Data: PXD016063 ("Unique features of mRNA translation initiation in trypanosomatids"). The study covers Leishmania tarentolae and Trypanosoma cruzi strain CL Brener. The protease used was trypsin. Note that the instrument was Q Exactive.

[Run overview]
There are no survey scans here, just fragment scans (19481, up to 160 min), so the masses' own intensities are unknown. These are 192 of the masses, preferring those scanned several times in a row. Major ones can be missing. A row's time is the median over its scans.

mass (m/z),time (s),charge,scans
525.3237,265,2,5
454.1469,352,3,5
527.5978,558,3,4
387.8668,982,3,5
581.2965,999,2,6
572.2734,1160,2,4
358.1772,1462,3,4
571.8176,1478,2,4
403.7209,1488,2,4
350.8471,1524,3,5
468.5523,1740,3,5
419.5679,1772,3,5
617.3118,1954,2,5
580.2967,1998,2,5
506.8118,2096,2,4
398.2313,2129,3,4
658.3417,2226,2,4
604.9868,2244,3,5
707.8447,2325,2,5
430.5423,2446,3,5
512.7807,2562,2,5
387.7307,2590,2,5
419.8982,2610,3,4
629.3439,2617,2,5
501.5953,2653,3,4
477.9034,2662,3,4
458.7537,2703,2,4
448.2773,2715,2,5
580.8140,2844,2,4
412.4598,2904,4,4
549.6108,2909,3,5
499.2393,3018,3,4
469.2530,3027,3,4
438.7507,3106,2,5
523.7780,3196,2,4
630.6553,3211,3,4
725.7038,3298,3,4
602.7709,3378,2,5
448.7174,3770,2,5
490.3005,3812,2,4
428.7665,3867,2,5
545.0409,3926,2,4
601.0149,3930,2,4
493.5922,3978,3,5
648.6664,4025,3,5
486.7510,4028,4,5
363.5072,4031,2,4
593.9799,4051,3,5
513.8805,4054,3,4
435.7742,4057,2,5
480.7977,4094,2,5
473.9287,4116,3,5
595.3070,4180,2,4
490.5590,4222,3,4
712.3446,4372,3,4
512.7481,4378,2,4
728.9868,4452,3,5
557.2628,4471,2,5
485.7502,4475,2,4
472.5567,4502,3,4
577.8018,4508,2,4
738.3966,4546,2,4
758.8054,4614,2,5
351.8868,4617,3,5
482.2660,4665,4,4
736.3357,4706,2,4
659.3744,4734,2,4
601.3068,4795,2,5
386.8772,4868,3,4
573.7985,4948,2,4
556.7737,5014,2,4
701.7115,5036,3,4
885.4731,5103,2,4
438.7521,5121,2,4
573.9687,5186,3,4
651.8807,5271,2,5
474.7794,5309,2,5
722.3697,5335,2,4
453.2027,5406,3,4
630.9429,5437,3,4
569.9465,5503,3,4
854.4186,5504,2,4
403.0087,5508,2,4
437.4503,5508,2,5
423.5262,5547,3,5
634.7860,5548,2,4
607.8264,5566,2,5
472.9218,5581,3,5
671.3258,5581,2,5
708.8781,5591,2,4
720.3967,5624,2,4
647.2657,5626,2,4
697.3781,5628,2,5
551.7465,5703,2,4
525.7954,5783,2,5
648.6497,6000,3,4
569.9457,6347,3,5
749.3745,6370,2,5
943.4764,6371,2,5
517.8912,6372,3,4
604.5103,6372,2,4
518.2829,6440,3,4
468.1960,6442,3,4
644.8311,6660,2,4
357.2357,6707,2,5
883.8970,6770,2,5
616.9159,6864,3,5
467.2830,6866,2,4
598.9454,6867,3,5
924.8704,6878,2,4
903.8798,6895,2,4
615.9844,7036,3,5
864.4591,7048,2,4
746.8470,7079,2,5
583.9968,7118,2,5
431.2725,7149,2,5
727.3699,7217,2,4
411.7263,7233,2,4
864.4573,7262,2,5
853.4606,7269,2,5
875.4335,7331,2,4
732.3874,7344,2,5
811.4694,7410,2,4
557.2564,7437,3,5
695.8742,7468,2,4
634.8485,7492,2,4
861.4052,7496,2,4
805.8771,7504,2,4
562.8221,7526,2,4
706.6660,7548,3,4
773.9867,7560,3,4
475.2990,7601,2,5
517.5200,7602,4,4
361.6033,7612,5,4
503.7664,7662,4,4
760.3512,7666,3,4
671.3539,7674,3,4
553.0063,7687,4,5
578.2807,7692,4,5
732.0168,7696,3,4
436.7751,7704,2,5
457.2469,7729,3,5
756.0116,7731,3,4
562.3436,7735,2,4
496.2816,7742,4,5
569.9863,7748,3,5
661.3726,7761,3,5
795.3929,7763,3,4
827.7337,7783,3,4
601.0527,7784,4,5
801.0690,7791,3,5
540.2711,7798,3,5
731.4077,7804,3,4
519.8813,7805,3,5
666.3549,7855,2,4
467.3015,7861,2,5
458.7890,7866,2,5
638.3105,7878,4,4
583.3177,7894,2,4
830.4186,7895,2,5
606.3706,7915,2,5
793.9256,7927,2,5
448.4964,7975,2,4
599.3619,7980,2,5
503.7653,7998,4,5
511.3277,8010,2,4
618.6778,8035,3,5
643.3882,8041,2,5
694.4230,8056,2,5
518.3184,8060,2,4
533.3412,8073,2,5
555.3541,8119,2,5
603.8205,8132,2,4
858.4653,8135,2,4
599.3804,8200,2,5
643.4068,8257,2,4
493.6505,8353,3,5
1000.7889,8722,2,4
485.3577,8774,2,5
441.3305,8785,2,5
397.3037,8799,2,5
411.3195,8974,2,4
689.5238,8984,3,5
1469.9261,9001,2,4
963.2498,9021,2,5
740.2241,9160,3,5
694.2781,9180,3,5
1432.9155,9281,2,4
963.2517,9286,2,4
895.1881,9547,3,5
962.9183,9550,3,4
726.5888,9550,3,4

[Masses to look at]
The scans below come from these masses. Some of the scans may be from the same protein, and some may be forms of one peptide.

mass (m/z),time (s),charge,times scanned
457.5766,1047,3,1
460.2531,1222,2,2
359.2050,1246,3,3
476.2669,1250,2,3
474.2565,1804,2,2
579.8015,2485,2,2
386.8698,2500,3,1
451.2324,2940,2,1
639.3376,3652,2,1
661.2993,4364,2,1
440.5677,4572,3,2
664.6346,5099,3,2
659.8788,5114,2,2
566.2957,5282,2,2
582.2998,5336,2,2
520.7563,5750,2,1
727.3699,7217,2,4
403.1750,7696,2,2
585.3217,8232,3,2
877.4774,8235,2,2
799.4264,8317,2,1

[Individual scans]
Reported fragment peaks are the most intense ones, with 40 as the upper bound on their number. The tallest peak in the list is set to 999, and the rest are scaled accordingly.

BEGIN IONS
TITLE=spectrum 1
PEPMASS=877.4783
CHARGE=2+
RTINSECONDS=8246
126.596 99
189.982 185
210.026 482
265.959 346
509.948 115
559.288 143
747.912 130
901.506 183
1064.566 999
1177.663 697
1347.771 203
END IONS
Best candidate: TTGFGLIYDDLAALKR - 0.90
Source protein: 40S ribosomal protein S24 (Tc00.1047053507681.150, Q4DW38, Trypanosoma cruzi)
Labelled peaks: y9 at 1064.566, y10 at 1177.663, y12 at 1347.771, y8 at 901.506, b6-H2O at 559.288, y13^2+ at 747.912

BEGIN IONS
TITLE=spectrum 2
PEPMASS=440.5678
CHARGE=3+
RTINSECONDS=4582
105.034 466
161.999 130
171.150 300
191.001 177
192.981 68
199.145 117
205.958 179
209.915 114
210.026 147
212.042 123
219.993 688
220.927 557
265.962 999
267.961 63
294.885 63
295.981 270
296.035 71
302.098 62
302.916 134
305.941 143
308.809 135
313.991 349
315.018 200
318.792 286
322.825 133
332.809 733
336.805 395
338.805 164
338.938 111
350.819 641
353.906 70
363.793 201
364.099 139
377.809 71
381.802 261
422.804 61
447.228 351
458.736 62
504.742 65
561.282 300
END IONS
Best candidate: VVLDMGNPYRR - 0.90
Source protein: Uncharacterized protein (Tc00.1047053511739.20, Q4CML7, Trypanosoma cruzi)
Labelled peaks: y7^2+ at 447.228, a2 at 171.150, y9^2+ at 561.282, b2 at 199.145, y8^2+ at 504.742

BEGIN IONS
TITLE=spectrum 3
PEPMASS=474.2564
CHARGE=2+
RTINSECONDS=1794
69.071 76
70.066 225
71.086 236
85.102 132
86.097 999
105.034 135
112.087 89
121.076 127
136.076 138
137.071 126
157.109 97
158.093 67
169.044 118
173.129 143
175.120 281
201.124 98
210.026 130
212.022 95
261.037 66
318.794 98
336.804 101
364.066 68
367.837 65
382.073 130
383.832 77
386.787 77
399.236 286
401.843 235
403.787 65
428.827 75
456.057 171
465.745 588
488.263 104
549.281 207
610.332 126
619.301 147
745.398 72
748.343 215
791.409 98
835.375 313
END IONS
Best candidate: RIEPNYR - 0.95
Source protein: 40S ribosomal protein S24 (Tc00.1047053507681.150, Q4DW38, Trypanosoma cruzi)
Labelled peaks: imm. L/I at 86.097, prec-NH3^2+ at 465.745, b3 at 399.236, y1 at 175.120, imm. P at 70.066, y4 at 549.281, imm. Y at 136.076, b5 at 610.332, y6 at 791.409, y1-H2O at 157.109, imm. R-NH3 at 112.087, y1-NH3 at 158.093

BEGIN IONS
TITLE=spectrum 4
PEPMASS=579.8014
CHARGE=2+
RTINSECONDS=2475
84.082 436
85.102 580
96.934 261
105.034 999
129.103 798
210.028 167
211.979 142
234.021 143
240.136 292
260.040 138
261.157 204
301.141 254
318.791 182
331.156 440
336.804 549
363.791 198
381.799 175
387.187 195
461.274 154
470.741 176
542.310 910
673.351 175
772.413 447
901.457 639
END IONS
Best candidate: EKEVMPGVNR - 0.90
Source protein: Uncharacterized protein (Tc00.1047053511739.20, Q4CML7, Trypanosoma cruzi)
Labelled peaks: y5 at 542.310, y8 at 901.457, y7 at 772.413, imm. K-NH3 at 84.082, b2-H2O at 240.136, b3 at 387.187, y6 at 673.351

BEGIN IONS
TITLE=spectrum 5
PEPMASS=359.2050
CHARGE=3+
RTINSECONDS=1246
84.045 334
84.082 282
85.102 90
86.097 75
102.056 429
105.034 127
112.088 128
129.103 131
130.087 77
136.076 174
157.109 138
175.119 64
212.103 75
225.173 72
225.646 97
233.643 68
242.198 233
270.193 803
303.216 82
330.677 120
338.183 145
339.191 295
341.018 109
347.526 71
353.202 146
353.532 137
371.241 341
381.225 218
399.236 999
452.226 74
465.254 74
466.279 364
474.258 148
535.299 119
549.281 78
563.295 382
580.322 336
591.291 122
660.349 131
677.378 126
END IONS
Compared with scan 3, the neutral mass is about 128.09 Da heavier. Shared peaks include scan 3's b3. Shifted by that mass: that scan's y1 to 303.216 (y2 here), y4 to 677.378 (y5 here).
Best candidate: RIEPNYRK - 0.99
Source protein: 40S ribosomal protein S24 (Tc00.1047053507681.150, Q4DW38, Trypanosoma cruzi)
Labelled peaks: b3 at 399.236, b2 at 270.193, imm. E at 102.056, y4-NH3 at 563.295, y3 at 466.279, a3 at 371.241, y4 at 580.322, imm. E-H2O at 84.045, y5^2+ at 339.191, imm. K-NH3 at 84.082, a2 at 242.198, b3-H2O at 381.225, imm. Y at 136.076, prec-H2O^3+ at 353.202, prec-NH3^3+ at 353.532, y5-NH3 at 660.349, y1-H2O at 129.103, imm. R-NH3 at 112.088, y5 at 677.378, y5-NH3^2+ at 330.677, y2 at 303.216, y1-NH3 at 130.087, int(PN) at 212.103, imm. L/I at 86.097, b7^2+ at 465.254, y3^2+ at 233.643

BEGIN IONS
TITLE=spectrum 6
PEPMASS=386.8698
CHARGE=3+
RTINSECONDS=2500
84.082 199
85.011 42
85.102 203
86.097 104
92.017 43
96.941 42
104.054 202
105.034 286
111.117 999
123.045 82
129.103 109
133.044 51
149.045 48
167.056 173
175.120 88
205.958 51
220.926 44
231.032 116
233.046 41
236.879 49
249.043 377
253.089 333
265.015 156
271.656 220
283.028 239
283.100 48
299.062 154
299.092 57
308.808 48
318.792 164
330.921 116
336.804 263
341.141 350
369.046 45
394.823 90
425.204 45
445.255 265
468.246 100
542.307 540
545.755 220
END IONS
Best candidate: EKEVMPGVNR - 0.90
Source protein: Uncharacterized protein (Tc00.1047053511739.20, Q4CML7, Trypanosoma cruzi)
Labelled peaks: y5 at 542.307, y4 at 445.255, y5^2+ at 271.656, imm. M at 104.054, imm. K-NH3 at 84.082, b4-H2O at 468.246, y1 at 175.120

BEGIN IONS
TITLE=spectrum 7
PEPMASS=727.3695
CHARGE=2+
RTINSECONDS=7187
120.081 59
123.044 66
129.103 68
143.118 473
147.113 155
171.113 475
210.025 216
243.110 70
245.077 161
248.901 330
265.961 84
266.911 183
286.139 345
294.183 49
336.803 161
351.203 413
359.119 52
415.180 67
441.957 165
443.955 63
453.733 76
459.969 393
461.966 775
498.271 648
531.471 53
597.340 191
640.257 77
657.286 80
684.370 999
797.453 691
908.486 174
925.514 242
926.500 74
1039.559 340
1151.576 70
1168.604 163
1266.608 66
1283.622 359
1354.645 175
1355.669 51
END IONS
Best candidate: VADENQISVFGFK - 0.99
Source protein: 40S ribosomal protein S24 (Tc00.1047053507681.150, Q4DW38, Trypanosoma cruzi)
Labelled peaks: y6 at 684.370, y7 at 797.453, y4 at 498.271, b2 at 171.113, a2 at 143.118, y3 at 351.203, y11 at 1283.622, b3 at 286.139, y9 at 1039.559, y8 at 925.514, y5 at 597.340, y12 at 1354.645, y8-NH3 at 908.486, y10 at 1168.604, int(DE) at 245.077, y1 at 147.113, b6 at 657.286, b6-NH3 at 640.257, y10-NH3 at 1151.576, int(NQ) at 243.110, y1-H2O at 129.103, b4 at 415.180, y11-NH3 at 1266.608, imm. F at 120.081, int(DEN) at 359.119, y2 at 294.183

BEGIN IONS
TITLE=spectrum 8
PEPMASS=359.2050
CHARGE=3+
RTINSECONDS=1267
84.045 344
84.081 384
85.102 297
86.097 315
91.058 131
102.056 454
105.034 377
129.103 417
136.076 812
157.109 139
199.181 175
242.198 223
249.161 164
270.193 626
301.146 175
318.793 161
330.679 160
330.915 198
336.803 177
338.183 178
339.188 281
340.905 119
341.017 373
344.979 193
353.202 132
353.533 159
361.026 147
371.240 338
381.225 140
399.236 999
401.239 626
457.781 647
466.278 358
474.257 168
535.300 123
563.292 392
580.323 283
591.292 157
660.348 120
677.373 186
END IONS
The same precursor as scan 5 and at about the same time. Recurring here: scan 5's b2, b3, y3, y4, y5 and y5^2+.
Best candidate: RIEPNYRK - 0.99
Source protein: 40S ribosomal protein S24 (Tc00.1047053507681.150, Q4DW38, Trypanosoma cruzi)
Labelled peaks: b3 at 399.236, imm. Y at 136.076, b2 at 270.193, imm. E at 102.056, y1-H2O at 129.103, y4-NH3 at 563.292, imm. K-NH3 at 84.081, y3 at 466.278, imm. E-H2O at 84.045, a3 at 371.240, imm. L/I at 86.097, y4 at 580.323, y5^2+ at 339.188, a2 at 242.198, y5 at 677.373, y5-NH3^2+ at 330.679, prec-NH3^3+ at 353.533, b3-H2O at 381.225, prec-H2O^3+ at 353.202, y5-NH3 at 660.348

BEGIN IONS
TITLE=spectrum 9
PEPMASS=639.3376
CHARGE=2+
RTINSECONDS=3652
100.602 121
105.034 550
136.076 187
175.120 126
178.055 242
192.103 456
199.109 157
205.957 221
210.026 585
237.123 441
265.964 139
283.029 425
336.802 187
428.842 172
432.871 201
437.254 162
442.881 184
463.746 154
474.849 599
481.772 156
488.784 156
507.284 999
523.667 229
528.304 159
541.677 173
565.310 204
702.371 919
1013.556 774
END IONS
Best candidate: YTPTIHQVYR - 0.99
Source protein: Uncharacterized protein (Tc00.1047053511739.20, Q4CML7, Trypanosoma cruzi)
Labelled peaks: y8^2+ at 507.284, y5 at 702.371, y8 at 1013.556, a2 at 237.123, y4 at 565.310, imm. Y at 136.076, y3 at 437.254, int(TP) at 199.109, y1 at 175.120

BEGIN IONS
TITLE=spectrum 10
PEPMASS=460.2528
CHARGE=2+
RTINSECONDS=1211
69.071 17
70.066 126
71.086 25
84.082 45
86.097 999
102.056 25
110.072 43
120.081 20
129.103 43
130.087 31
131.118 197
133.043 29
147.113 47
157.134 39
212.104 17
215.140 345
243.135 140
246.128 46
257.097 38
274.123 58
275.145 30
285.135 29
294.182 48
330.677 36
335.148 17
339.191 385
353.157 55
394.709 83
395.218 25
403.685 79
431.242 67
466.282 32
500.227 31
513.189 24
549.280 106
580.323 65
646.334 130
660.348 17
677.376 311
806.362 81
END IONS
Compared with scan 5, the neutral mass is about 156.10 Da lighter. Recurring here: scan 5's y3, y4, y5 and y5^2+. Moved by the same mass: scan 5's b3 to 243.135 (b2 here), y2 to 147.113 (y1 here).
Best candidate: IEPNYRK - 0.70
Source protein: 40S ribosomal protein S24 (Tc00.1047053507681.150, Q4DW38, Trypanosoma cruzi), if the peptide is right
Labelled peaks: imm. L/I at 86.097, y5^2+ at 339.191, a2 at 215.140, y5 at 677.376, b2 at 243.135, imm. P at 70.066, y6-H2O^2+ at 394.709, y4 at 580.323, y1 at 147.113, imm. K-NH3 at 84.082, y1-H2O at 129.103, y5-NH3^2+ at 330.677, y3 at 466.282, y1-NH3 at 130.087, imm. E at 102.056, y5-NH3 at 660.348, int(PN) at 212.104

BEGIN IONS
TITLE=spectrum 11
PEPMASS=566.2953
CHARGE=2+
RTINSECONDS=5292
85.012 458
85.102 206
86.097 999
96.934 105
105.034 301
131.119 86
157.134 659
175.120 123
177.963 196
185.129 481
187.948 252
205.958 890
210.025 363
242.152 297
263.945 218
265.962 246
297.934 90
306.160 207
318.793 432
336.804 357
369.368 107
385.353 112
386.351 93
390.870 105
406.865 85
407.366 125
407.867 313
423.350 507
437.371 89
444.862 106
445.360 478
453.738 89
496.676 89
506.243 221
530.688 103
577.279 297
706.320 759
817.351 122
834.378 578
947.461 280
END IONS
Best candidate: ALLQEAAEMR - 0.99
Source protein: Trichohyalin (Tc00.1047053510531.40, Q4DEW2, Trypanosoma cruzi)
Labelled peaks: imm. L/I at 86.097, y6 at 706.320, a2 at 157.134, y7 at 834.378, b2 at 185.129, int(LQ) at 242.152, y5 at 577.279, y8 at 947.461, y4 at 506.243, y2 at 306.160, y1 at 175.120, y7-NH3 at 817.351

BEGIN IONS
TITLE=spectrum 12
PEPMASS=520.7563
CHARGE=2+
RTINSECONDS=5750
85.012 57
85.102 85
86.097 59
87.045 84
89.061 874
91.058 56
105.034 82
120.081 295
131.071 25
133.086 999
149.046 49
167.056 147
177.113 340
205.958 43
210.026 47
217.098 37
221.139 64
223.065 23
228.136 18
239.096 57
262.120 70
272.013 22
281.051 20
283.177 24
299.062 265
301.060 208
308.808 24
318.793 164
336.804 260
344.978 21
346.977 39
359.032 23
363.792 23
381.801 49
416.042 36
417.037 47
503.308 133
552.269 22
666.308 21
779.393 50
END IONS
Best candidate: FNLNFEEK - 0.90
Source protein: Uncharacterized protein (Tc00.1047053511739.20, Q4CML7, Trypanosoma cruzi)
Labelled peaks: imm. F at 120.081, b2 at 262.120, imm. L/I at 86.097, y6 at 779.393, y4 at 552.269, y5 at 666.308

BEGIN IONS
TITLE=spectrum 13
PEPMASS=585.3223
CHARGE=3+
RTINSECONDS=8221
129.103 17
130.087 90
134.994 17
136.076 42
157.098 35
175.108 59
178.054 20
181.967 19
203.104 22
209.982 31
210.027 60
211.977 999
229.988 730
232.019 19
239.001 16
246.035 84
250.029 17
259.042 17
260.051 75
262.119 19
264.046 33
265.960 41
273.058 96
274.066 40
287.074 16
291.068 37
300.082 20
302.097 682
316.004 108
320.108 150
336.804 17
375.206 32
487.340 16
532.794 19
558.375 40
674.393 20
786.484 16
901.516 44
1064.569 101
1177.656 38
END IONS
Same neutral mass as scan 1, at another charge and at about the same time. Recurring here: scan 1's y8, y9 and y10.
Best candidate: TTGFGLIYDDLAALKR - 0.90
Source protein: 40S ribosomal protein S24 (Tc00.1047053507681.150, Q4DW38, Trypanosoma cruzi)
Labelled peaks: y9 at 1064.569, a2 at 175.108, y8 at 901.516, imm. Y at 136.076, y5 at 558.375, y10 at 1177.656, b2 at 203.104, y12^2+ at 674.393, y9^2+ at 532.794, y4 at 487.340, y7 at 786.484

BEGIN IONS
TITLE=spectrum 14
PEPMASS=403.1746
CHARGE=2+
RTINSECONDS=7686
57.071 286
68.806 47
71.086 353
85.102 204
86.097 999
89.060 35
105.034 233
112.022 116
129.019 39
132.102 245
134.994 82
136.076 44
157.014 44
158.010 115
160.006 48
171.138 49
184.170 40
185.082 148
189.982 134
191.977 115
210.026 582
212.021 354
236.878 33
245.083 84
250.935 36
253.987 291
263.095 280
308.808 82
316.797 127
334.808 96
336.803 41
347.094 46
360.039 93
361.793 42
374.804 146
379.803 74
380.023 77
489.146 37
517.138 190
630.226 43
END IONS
Best candidate: no peptide assigned

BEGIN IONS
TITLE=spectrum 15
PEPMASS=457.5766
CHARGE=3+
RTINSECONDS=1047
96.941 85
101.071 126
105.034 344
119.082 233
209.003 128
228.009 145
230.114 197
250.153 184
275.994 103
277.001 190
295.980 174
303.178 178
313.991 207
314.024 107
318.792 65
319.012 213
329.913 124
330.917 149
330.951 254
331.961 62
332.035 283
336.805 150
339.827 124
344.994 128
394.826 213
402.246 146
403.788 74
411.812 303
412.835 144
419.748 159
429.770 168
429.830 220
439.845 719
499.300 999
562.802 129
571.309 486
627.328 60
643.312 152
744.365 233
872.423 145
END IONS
Best candidate: TQTRQEQPVAGR - 0.90
Source protein: Uncharacterized protein (Tc00.1047053511739.20, Q4CML7, Trypanosoma cruzi)
Labelled peaks: y5 at 499.300, y10^2+ at 571.309, b6 at 744.365, b2 at 230.114, y5^2+ at 250.153, y3 at 303.178, y4 at 402.246, b7 at 872.423, imm. Q at 101.071

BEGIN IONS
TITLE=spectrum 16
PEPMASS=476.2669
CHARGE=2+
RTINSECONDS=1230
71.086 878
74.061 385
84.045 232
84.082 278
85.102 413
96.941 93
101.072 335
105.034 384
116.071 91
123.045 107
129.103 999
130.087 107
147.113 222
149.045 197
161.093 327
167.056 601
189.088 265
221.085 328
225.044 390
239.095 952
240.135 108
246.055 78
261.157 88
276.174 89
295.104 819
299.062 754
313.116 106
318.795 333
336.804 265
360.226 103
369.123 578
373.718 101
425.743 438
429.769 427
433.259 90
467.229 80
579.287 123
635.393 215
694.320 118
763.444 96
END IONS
Best candidate: TSQFKVNK - 0.99
Source protein: 40S ribosomal protein S24 (Tc00.1047053507681.150, Q4DW38, Trypanosoma cruzi)
Labelled peaks: y1-H2O at 129.103, y7^2+ at 425.743, a1 at 74.061, imm. Q at 101.072, a2 at 161.093, imm. K-NH3 at 84.082, b2 at 189.088, imm. Q-NH3 at 84.045, y1 at 147.113, y5 at 635.393, y1-NH3 at 130.087, y3 at 360.226, y6-NH3^2+ at 373.718, y6 at 763.444, y2 at 261.157

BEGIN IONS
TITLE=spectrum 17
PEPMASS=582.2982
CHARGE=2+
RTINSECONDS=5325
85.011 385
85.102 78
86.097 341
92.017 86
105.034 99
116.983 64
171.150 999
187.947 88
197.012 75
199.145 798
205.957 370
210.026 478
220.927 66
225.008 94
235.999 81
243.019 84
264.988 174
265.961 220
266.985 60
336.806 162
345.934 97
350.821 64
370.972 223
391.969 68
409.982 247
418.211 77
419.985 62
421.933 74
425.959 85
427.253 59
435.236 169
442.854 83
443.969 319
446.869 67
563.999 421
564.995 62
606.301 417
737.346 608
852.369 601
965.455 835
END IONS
Best candidate: VVLDMGNPYR - 0.99
Source protein: Uncharacterized protein (Tc00.1047053511739.20, Q4CML7, Trypanosoma cruzi)
Labelled peaks: a2 at 171.150, y8 at 965.455, b2 at 199.145, y6 at 737.346, y7 at 852.369, y5 at 606.301, imm. L/I at 86.097, y3 at 435.236, y3-NH3 at 418.211, b4 at 427.253

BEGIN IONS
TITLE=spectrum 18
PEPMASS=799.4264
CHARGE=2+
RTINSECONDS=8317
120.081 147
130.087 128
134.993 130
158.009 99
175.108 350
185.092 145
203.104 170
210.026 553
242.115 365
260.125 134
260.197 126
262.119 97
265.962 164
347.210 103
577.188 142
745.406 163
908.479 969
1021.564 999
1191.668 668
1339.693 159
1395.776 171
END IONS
Relative to scan 1, the neutral mass is about 156.10 Da lighter. Shifted by that mass: that scan's y8 to 745.406 (y7 here), y9 to 908.479 (y8 here), y10 to 1021.564 (y9 here), y12 to 1191.668 (y11 here).
Best candidate: TTGFGLIYDDLAALK - 0.99
Source protein: 40S ribosomal protein S24 (Tc00.1047053507681.150, Q4DW38, Trypanosoma cruzi)
Labelled peaks: y9 at 1021.564, y8 at 908.479, y11 at 1191.668, b3-H2O at 242.115, a2 at 175.108, y13 at 1395.776, b2 at 203.104, y7 at 745.406, imm. F at 120.081, b2-H2O at 185.092, b3 at 260.125, y1-NH3 at 130.087, y2 at 260.197, int(GFG) at 262.119

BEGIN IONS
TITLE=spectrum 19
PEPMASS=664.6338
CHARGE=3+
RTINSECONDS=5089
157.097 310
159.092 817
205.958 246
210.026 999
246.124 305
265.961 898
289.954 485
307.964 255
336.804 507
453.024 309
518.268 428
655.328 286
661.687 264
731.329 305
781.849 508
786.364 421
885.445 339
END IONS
Best candidate: GVSWTDASSTDVMHTGNAR - 0.90
Source protein: Uncharacterized protein (Tc00.1047053511739.20, Q4CML7, Trypanosoma cruzi)
Labelled peaks: imm. W at 159.092, y15^2+ at 781.849, y5 at 518.268, y7 at 786.364, y8 at 885.445, b2 at 157.097, y14^2+ at 731.329, y6 at 655.328

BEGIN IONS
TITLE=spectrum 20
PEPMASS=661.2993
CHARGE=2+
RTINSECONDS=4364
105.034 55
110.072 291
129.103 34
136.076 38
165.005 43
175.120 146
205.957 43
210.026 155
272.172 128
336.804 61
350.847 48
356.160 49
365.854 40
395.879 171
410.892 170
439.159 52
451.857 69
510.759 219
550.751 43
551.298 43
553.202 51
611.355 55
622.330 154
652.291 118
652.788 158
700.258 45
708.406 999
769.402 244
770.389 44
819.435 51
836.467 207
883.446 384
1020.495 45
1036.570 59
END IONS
Best candidate: DADHNFANYVR - 0.99
Source protein: Uncharacterized protein (Tc00.1047053511739.20, Q4CML7, Trypanosoma cruzi)
Labelled peaks: y7 at 883.446, imm. H at 110.072, y6 at 769.402, y8^2+ at 510.759, prec-NH3^2+ at 652.788, y5 at 622.330, y1 at 175.120, prec-H2O^2+ at 652.291, b4 at 439.159, b5 at 553.202, y8 at 1020.495, y4 at 551.298, imm. Y at 136.076

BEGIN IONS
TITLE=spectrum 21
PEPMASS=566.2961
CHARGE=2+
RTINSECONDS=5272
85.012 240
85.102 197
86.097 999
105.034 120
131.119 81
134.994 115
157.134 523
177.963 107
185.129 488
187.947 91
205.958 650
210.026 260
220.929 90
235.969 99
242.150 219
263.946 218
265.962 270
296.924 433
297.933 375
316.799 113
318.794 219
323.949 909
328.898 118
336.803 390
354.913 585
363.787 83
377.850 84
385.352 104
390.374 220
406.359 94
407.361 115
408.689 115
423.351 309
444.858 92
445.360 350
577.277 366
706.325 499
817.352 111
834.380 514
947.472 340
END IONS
Same precursor as scan 11 and at about the same time. Shared peaks include scan 11's b2, y5, y6, y7 and y8.
Best candidate: ALLQEAAEMR - 0.90
Source protein: Trichohyalin (Tc00.1047053510531.40, Q4DEW2, Trypanosoma cruzi)
Labelled peaks: imm. L/I at 86.097, a2 at 157.134, y7 at 834.380, y6 at 706.325, b2 at 185.129, y5 at 577.277, y8 at 947.472, y7-H2O^2+ at 408.689, y7-NH3 at 817.352

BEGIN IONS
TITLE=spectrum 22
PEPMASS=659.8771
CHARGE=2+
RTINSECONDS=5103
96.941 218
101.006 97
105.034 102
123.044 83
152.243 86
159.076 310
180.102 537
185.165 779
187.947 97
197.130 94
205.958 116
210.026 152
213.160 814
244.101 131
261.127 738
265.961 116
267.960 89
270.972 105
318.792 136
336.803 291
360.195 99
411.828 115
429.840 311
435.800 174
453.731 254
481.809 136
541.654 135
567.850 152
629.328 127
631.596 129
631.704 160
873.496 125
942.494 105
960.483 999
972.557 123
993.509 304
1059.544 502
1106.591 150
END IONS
Best candidate: unidentified

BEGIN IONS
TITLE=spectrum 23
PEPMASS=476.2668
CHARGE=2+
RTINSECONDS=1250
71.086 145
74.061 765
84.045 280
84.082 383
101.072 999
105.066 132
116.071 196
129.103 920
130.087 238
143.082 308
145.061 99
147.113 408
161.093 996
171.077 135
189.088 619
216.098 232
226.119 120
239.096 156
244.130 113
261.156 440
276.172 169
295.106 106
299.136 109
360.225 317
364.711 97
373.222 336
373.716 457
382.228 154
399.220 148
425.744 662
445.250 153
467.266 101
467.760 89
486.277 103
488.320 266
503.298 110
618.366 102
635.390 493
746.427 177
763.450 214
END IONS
Same precursor as scan 16 and at about the same time. The peaks in common include that scan's b2, y1, y2, y3, y5, y6 and y7^2+.
Best candidate: TSQFKVNK - 0.99
Source protein: 40S ribosomal protein S24 (Tc00.1047053507681.150, Q4DW38, Trypanosoma cruzi)
Labelled peaks: imm. Q at 101.072, a2 at 161.093, y1-H2O at 129.103, a1 at 74.061, y7^2+ at 425.744, b2 at 189.088, y5 at 635.390, y6-NH3^2+ at 373.716, y2 at 261.156, y1 at 147.113, imm. K-NH3 at 84.082, y3 at 360.225, imm. Q-NH3 at 84.045, y4 at 488.320, y1-NH3 at 130.087, int(SQ) at 216.098, y6 at 763.450, y6-NH3 at 746.427, int(FK) at 276.172, y6^2+ at 382.228, b2-H2O at 171.077, y2-NH3 at 244.130, int(QFKV) at 503.298, b3-H2O at 299.136, y5-NH3 at 618.366, prec-H2O^2+ at 467.266, prec-NH3^2+ at 467.760

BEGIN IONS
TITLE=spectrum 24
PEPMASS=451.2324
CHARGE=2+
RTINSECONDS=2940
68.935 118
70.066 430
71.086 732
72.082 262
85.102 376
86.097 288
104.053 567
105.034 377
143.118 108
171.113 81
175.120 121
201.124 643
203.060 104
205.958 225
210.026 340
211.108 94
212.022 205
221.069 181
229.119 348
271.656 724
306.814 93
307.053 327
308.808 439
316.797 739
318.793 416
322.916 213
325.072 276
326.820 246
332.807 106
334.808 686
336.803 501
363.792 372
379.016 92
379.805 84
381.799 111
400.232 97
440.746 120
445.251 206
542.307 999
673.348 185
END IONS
Relative to scan 6, this peptide measures about 257.14 Da lighter. The peaks in common include that scan's y1, y4, y5 and y5^2+.
Best candidate: EVMPGVNR - 0.98
Source protein: Uncharacterized protein (Tc00.1047053511739.20, Q4CML7, Trypanosoma cruzi)
Labelled peaks: y5 at 542.307, y5^2+ at 271.656, a2 at 201.124, imm. M at 104.053, imm. P at 70.066, b2 at 229.119, imm. V at 72.082, y4 at 445.251, y6 at 673.348, y1 at 175.120, b2-H2O at 211.108

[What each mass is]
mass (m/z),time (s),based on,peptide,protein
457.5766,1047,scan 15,TQTRQEQPVAGR,Uncharacterized protein (Q4CML7)
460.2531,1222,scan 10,IEPNYRK (uncertain),"40S ribosomal protein S24 (Q4DW38), if the peptide is right"
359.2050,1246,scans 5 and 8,RIEPNYRK,40S ribosomal protein S24 (Q4DW38)
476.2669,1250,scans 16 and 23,TSQFKVNK,40S ribosomal protein S24 (Q4DW38)
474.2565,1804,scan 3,RIEPNYR,40S ribosomal protein S24 (Q4DW38)
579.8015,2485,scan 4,EKEVMPGVNR,Uncharacterized protein (Q4CML7)
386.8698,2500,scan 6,EKEVMPGVNR,Uncharacterized protein (Q4CML7)
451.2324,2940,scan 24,EVMPGVNR,Uncharacterized protein (Q4CML7)
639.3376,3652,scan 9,YTPTIHQVYR,Uncharacterized protein (Q4CML7)
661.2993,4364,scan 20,DADHNFANYVR,Uncharacterized protein (Q4CML7)
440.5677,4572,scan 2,VVLDMGNPYRR,Uncharacterized protein (Q4CML7)
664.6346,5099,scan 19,GVSWTDASSTDVMHTGNAR,Uncharacterized protein (Q4CML7)
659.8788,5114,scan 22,unknown,-
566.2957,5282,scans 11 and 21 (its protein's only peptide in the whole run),ALLQEAAEMR,Trichohyalin (Q4DEW2) (rests on one peptide)
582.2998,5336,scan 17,VVLDMGNPYR,Uncharacterized protein (Q4CML7)
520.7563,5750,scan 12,FNLNFEEK,Uncharacterized protein (Q4CML7)
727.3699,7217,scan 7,VADENQISVFGFK,40S ribosomal protein S24 (Q4DW38)
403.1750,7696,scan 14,unknown,-
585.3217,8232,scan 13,TTGFGLIYDDLAALKR,40S ribosomal protein S24 (Q4DW38)
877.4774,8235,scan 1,TTGFGLIYDDLAALKR,40S ribosomal protein S24 (Q4DW38)
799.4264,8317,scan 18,TTGFGLIYDDLAALK,40S ribosomal protein S24 (Q4DW38)

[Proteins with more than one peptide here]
- Scans 1, 3, 5, 7, 8, 13, 16, 18 and 23: 6 peptides of 40S ribosomal protein S24 (Tc00.1047053507681.150, Q4DW38, Trypanosoma cruzi). These scans cover residues 14-21, 56-68 and 76-98 of its 137 residues. Scan 10 may belong here too.
- Scans 2, 4, 6, 9, 12, 15, 17, 19, 20 and 24: 9 peptides of Uncharacterized protein (Tc00.1047053511739.20, Q4CML7, Trypanosoma cruzi). These scans cover residues 65-76, 86-104, 260-267, 354-363, 376-396 and 407-417 of its 423 residues.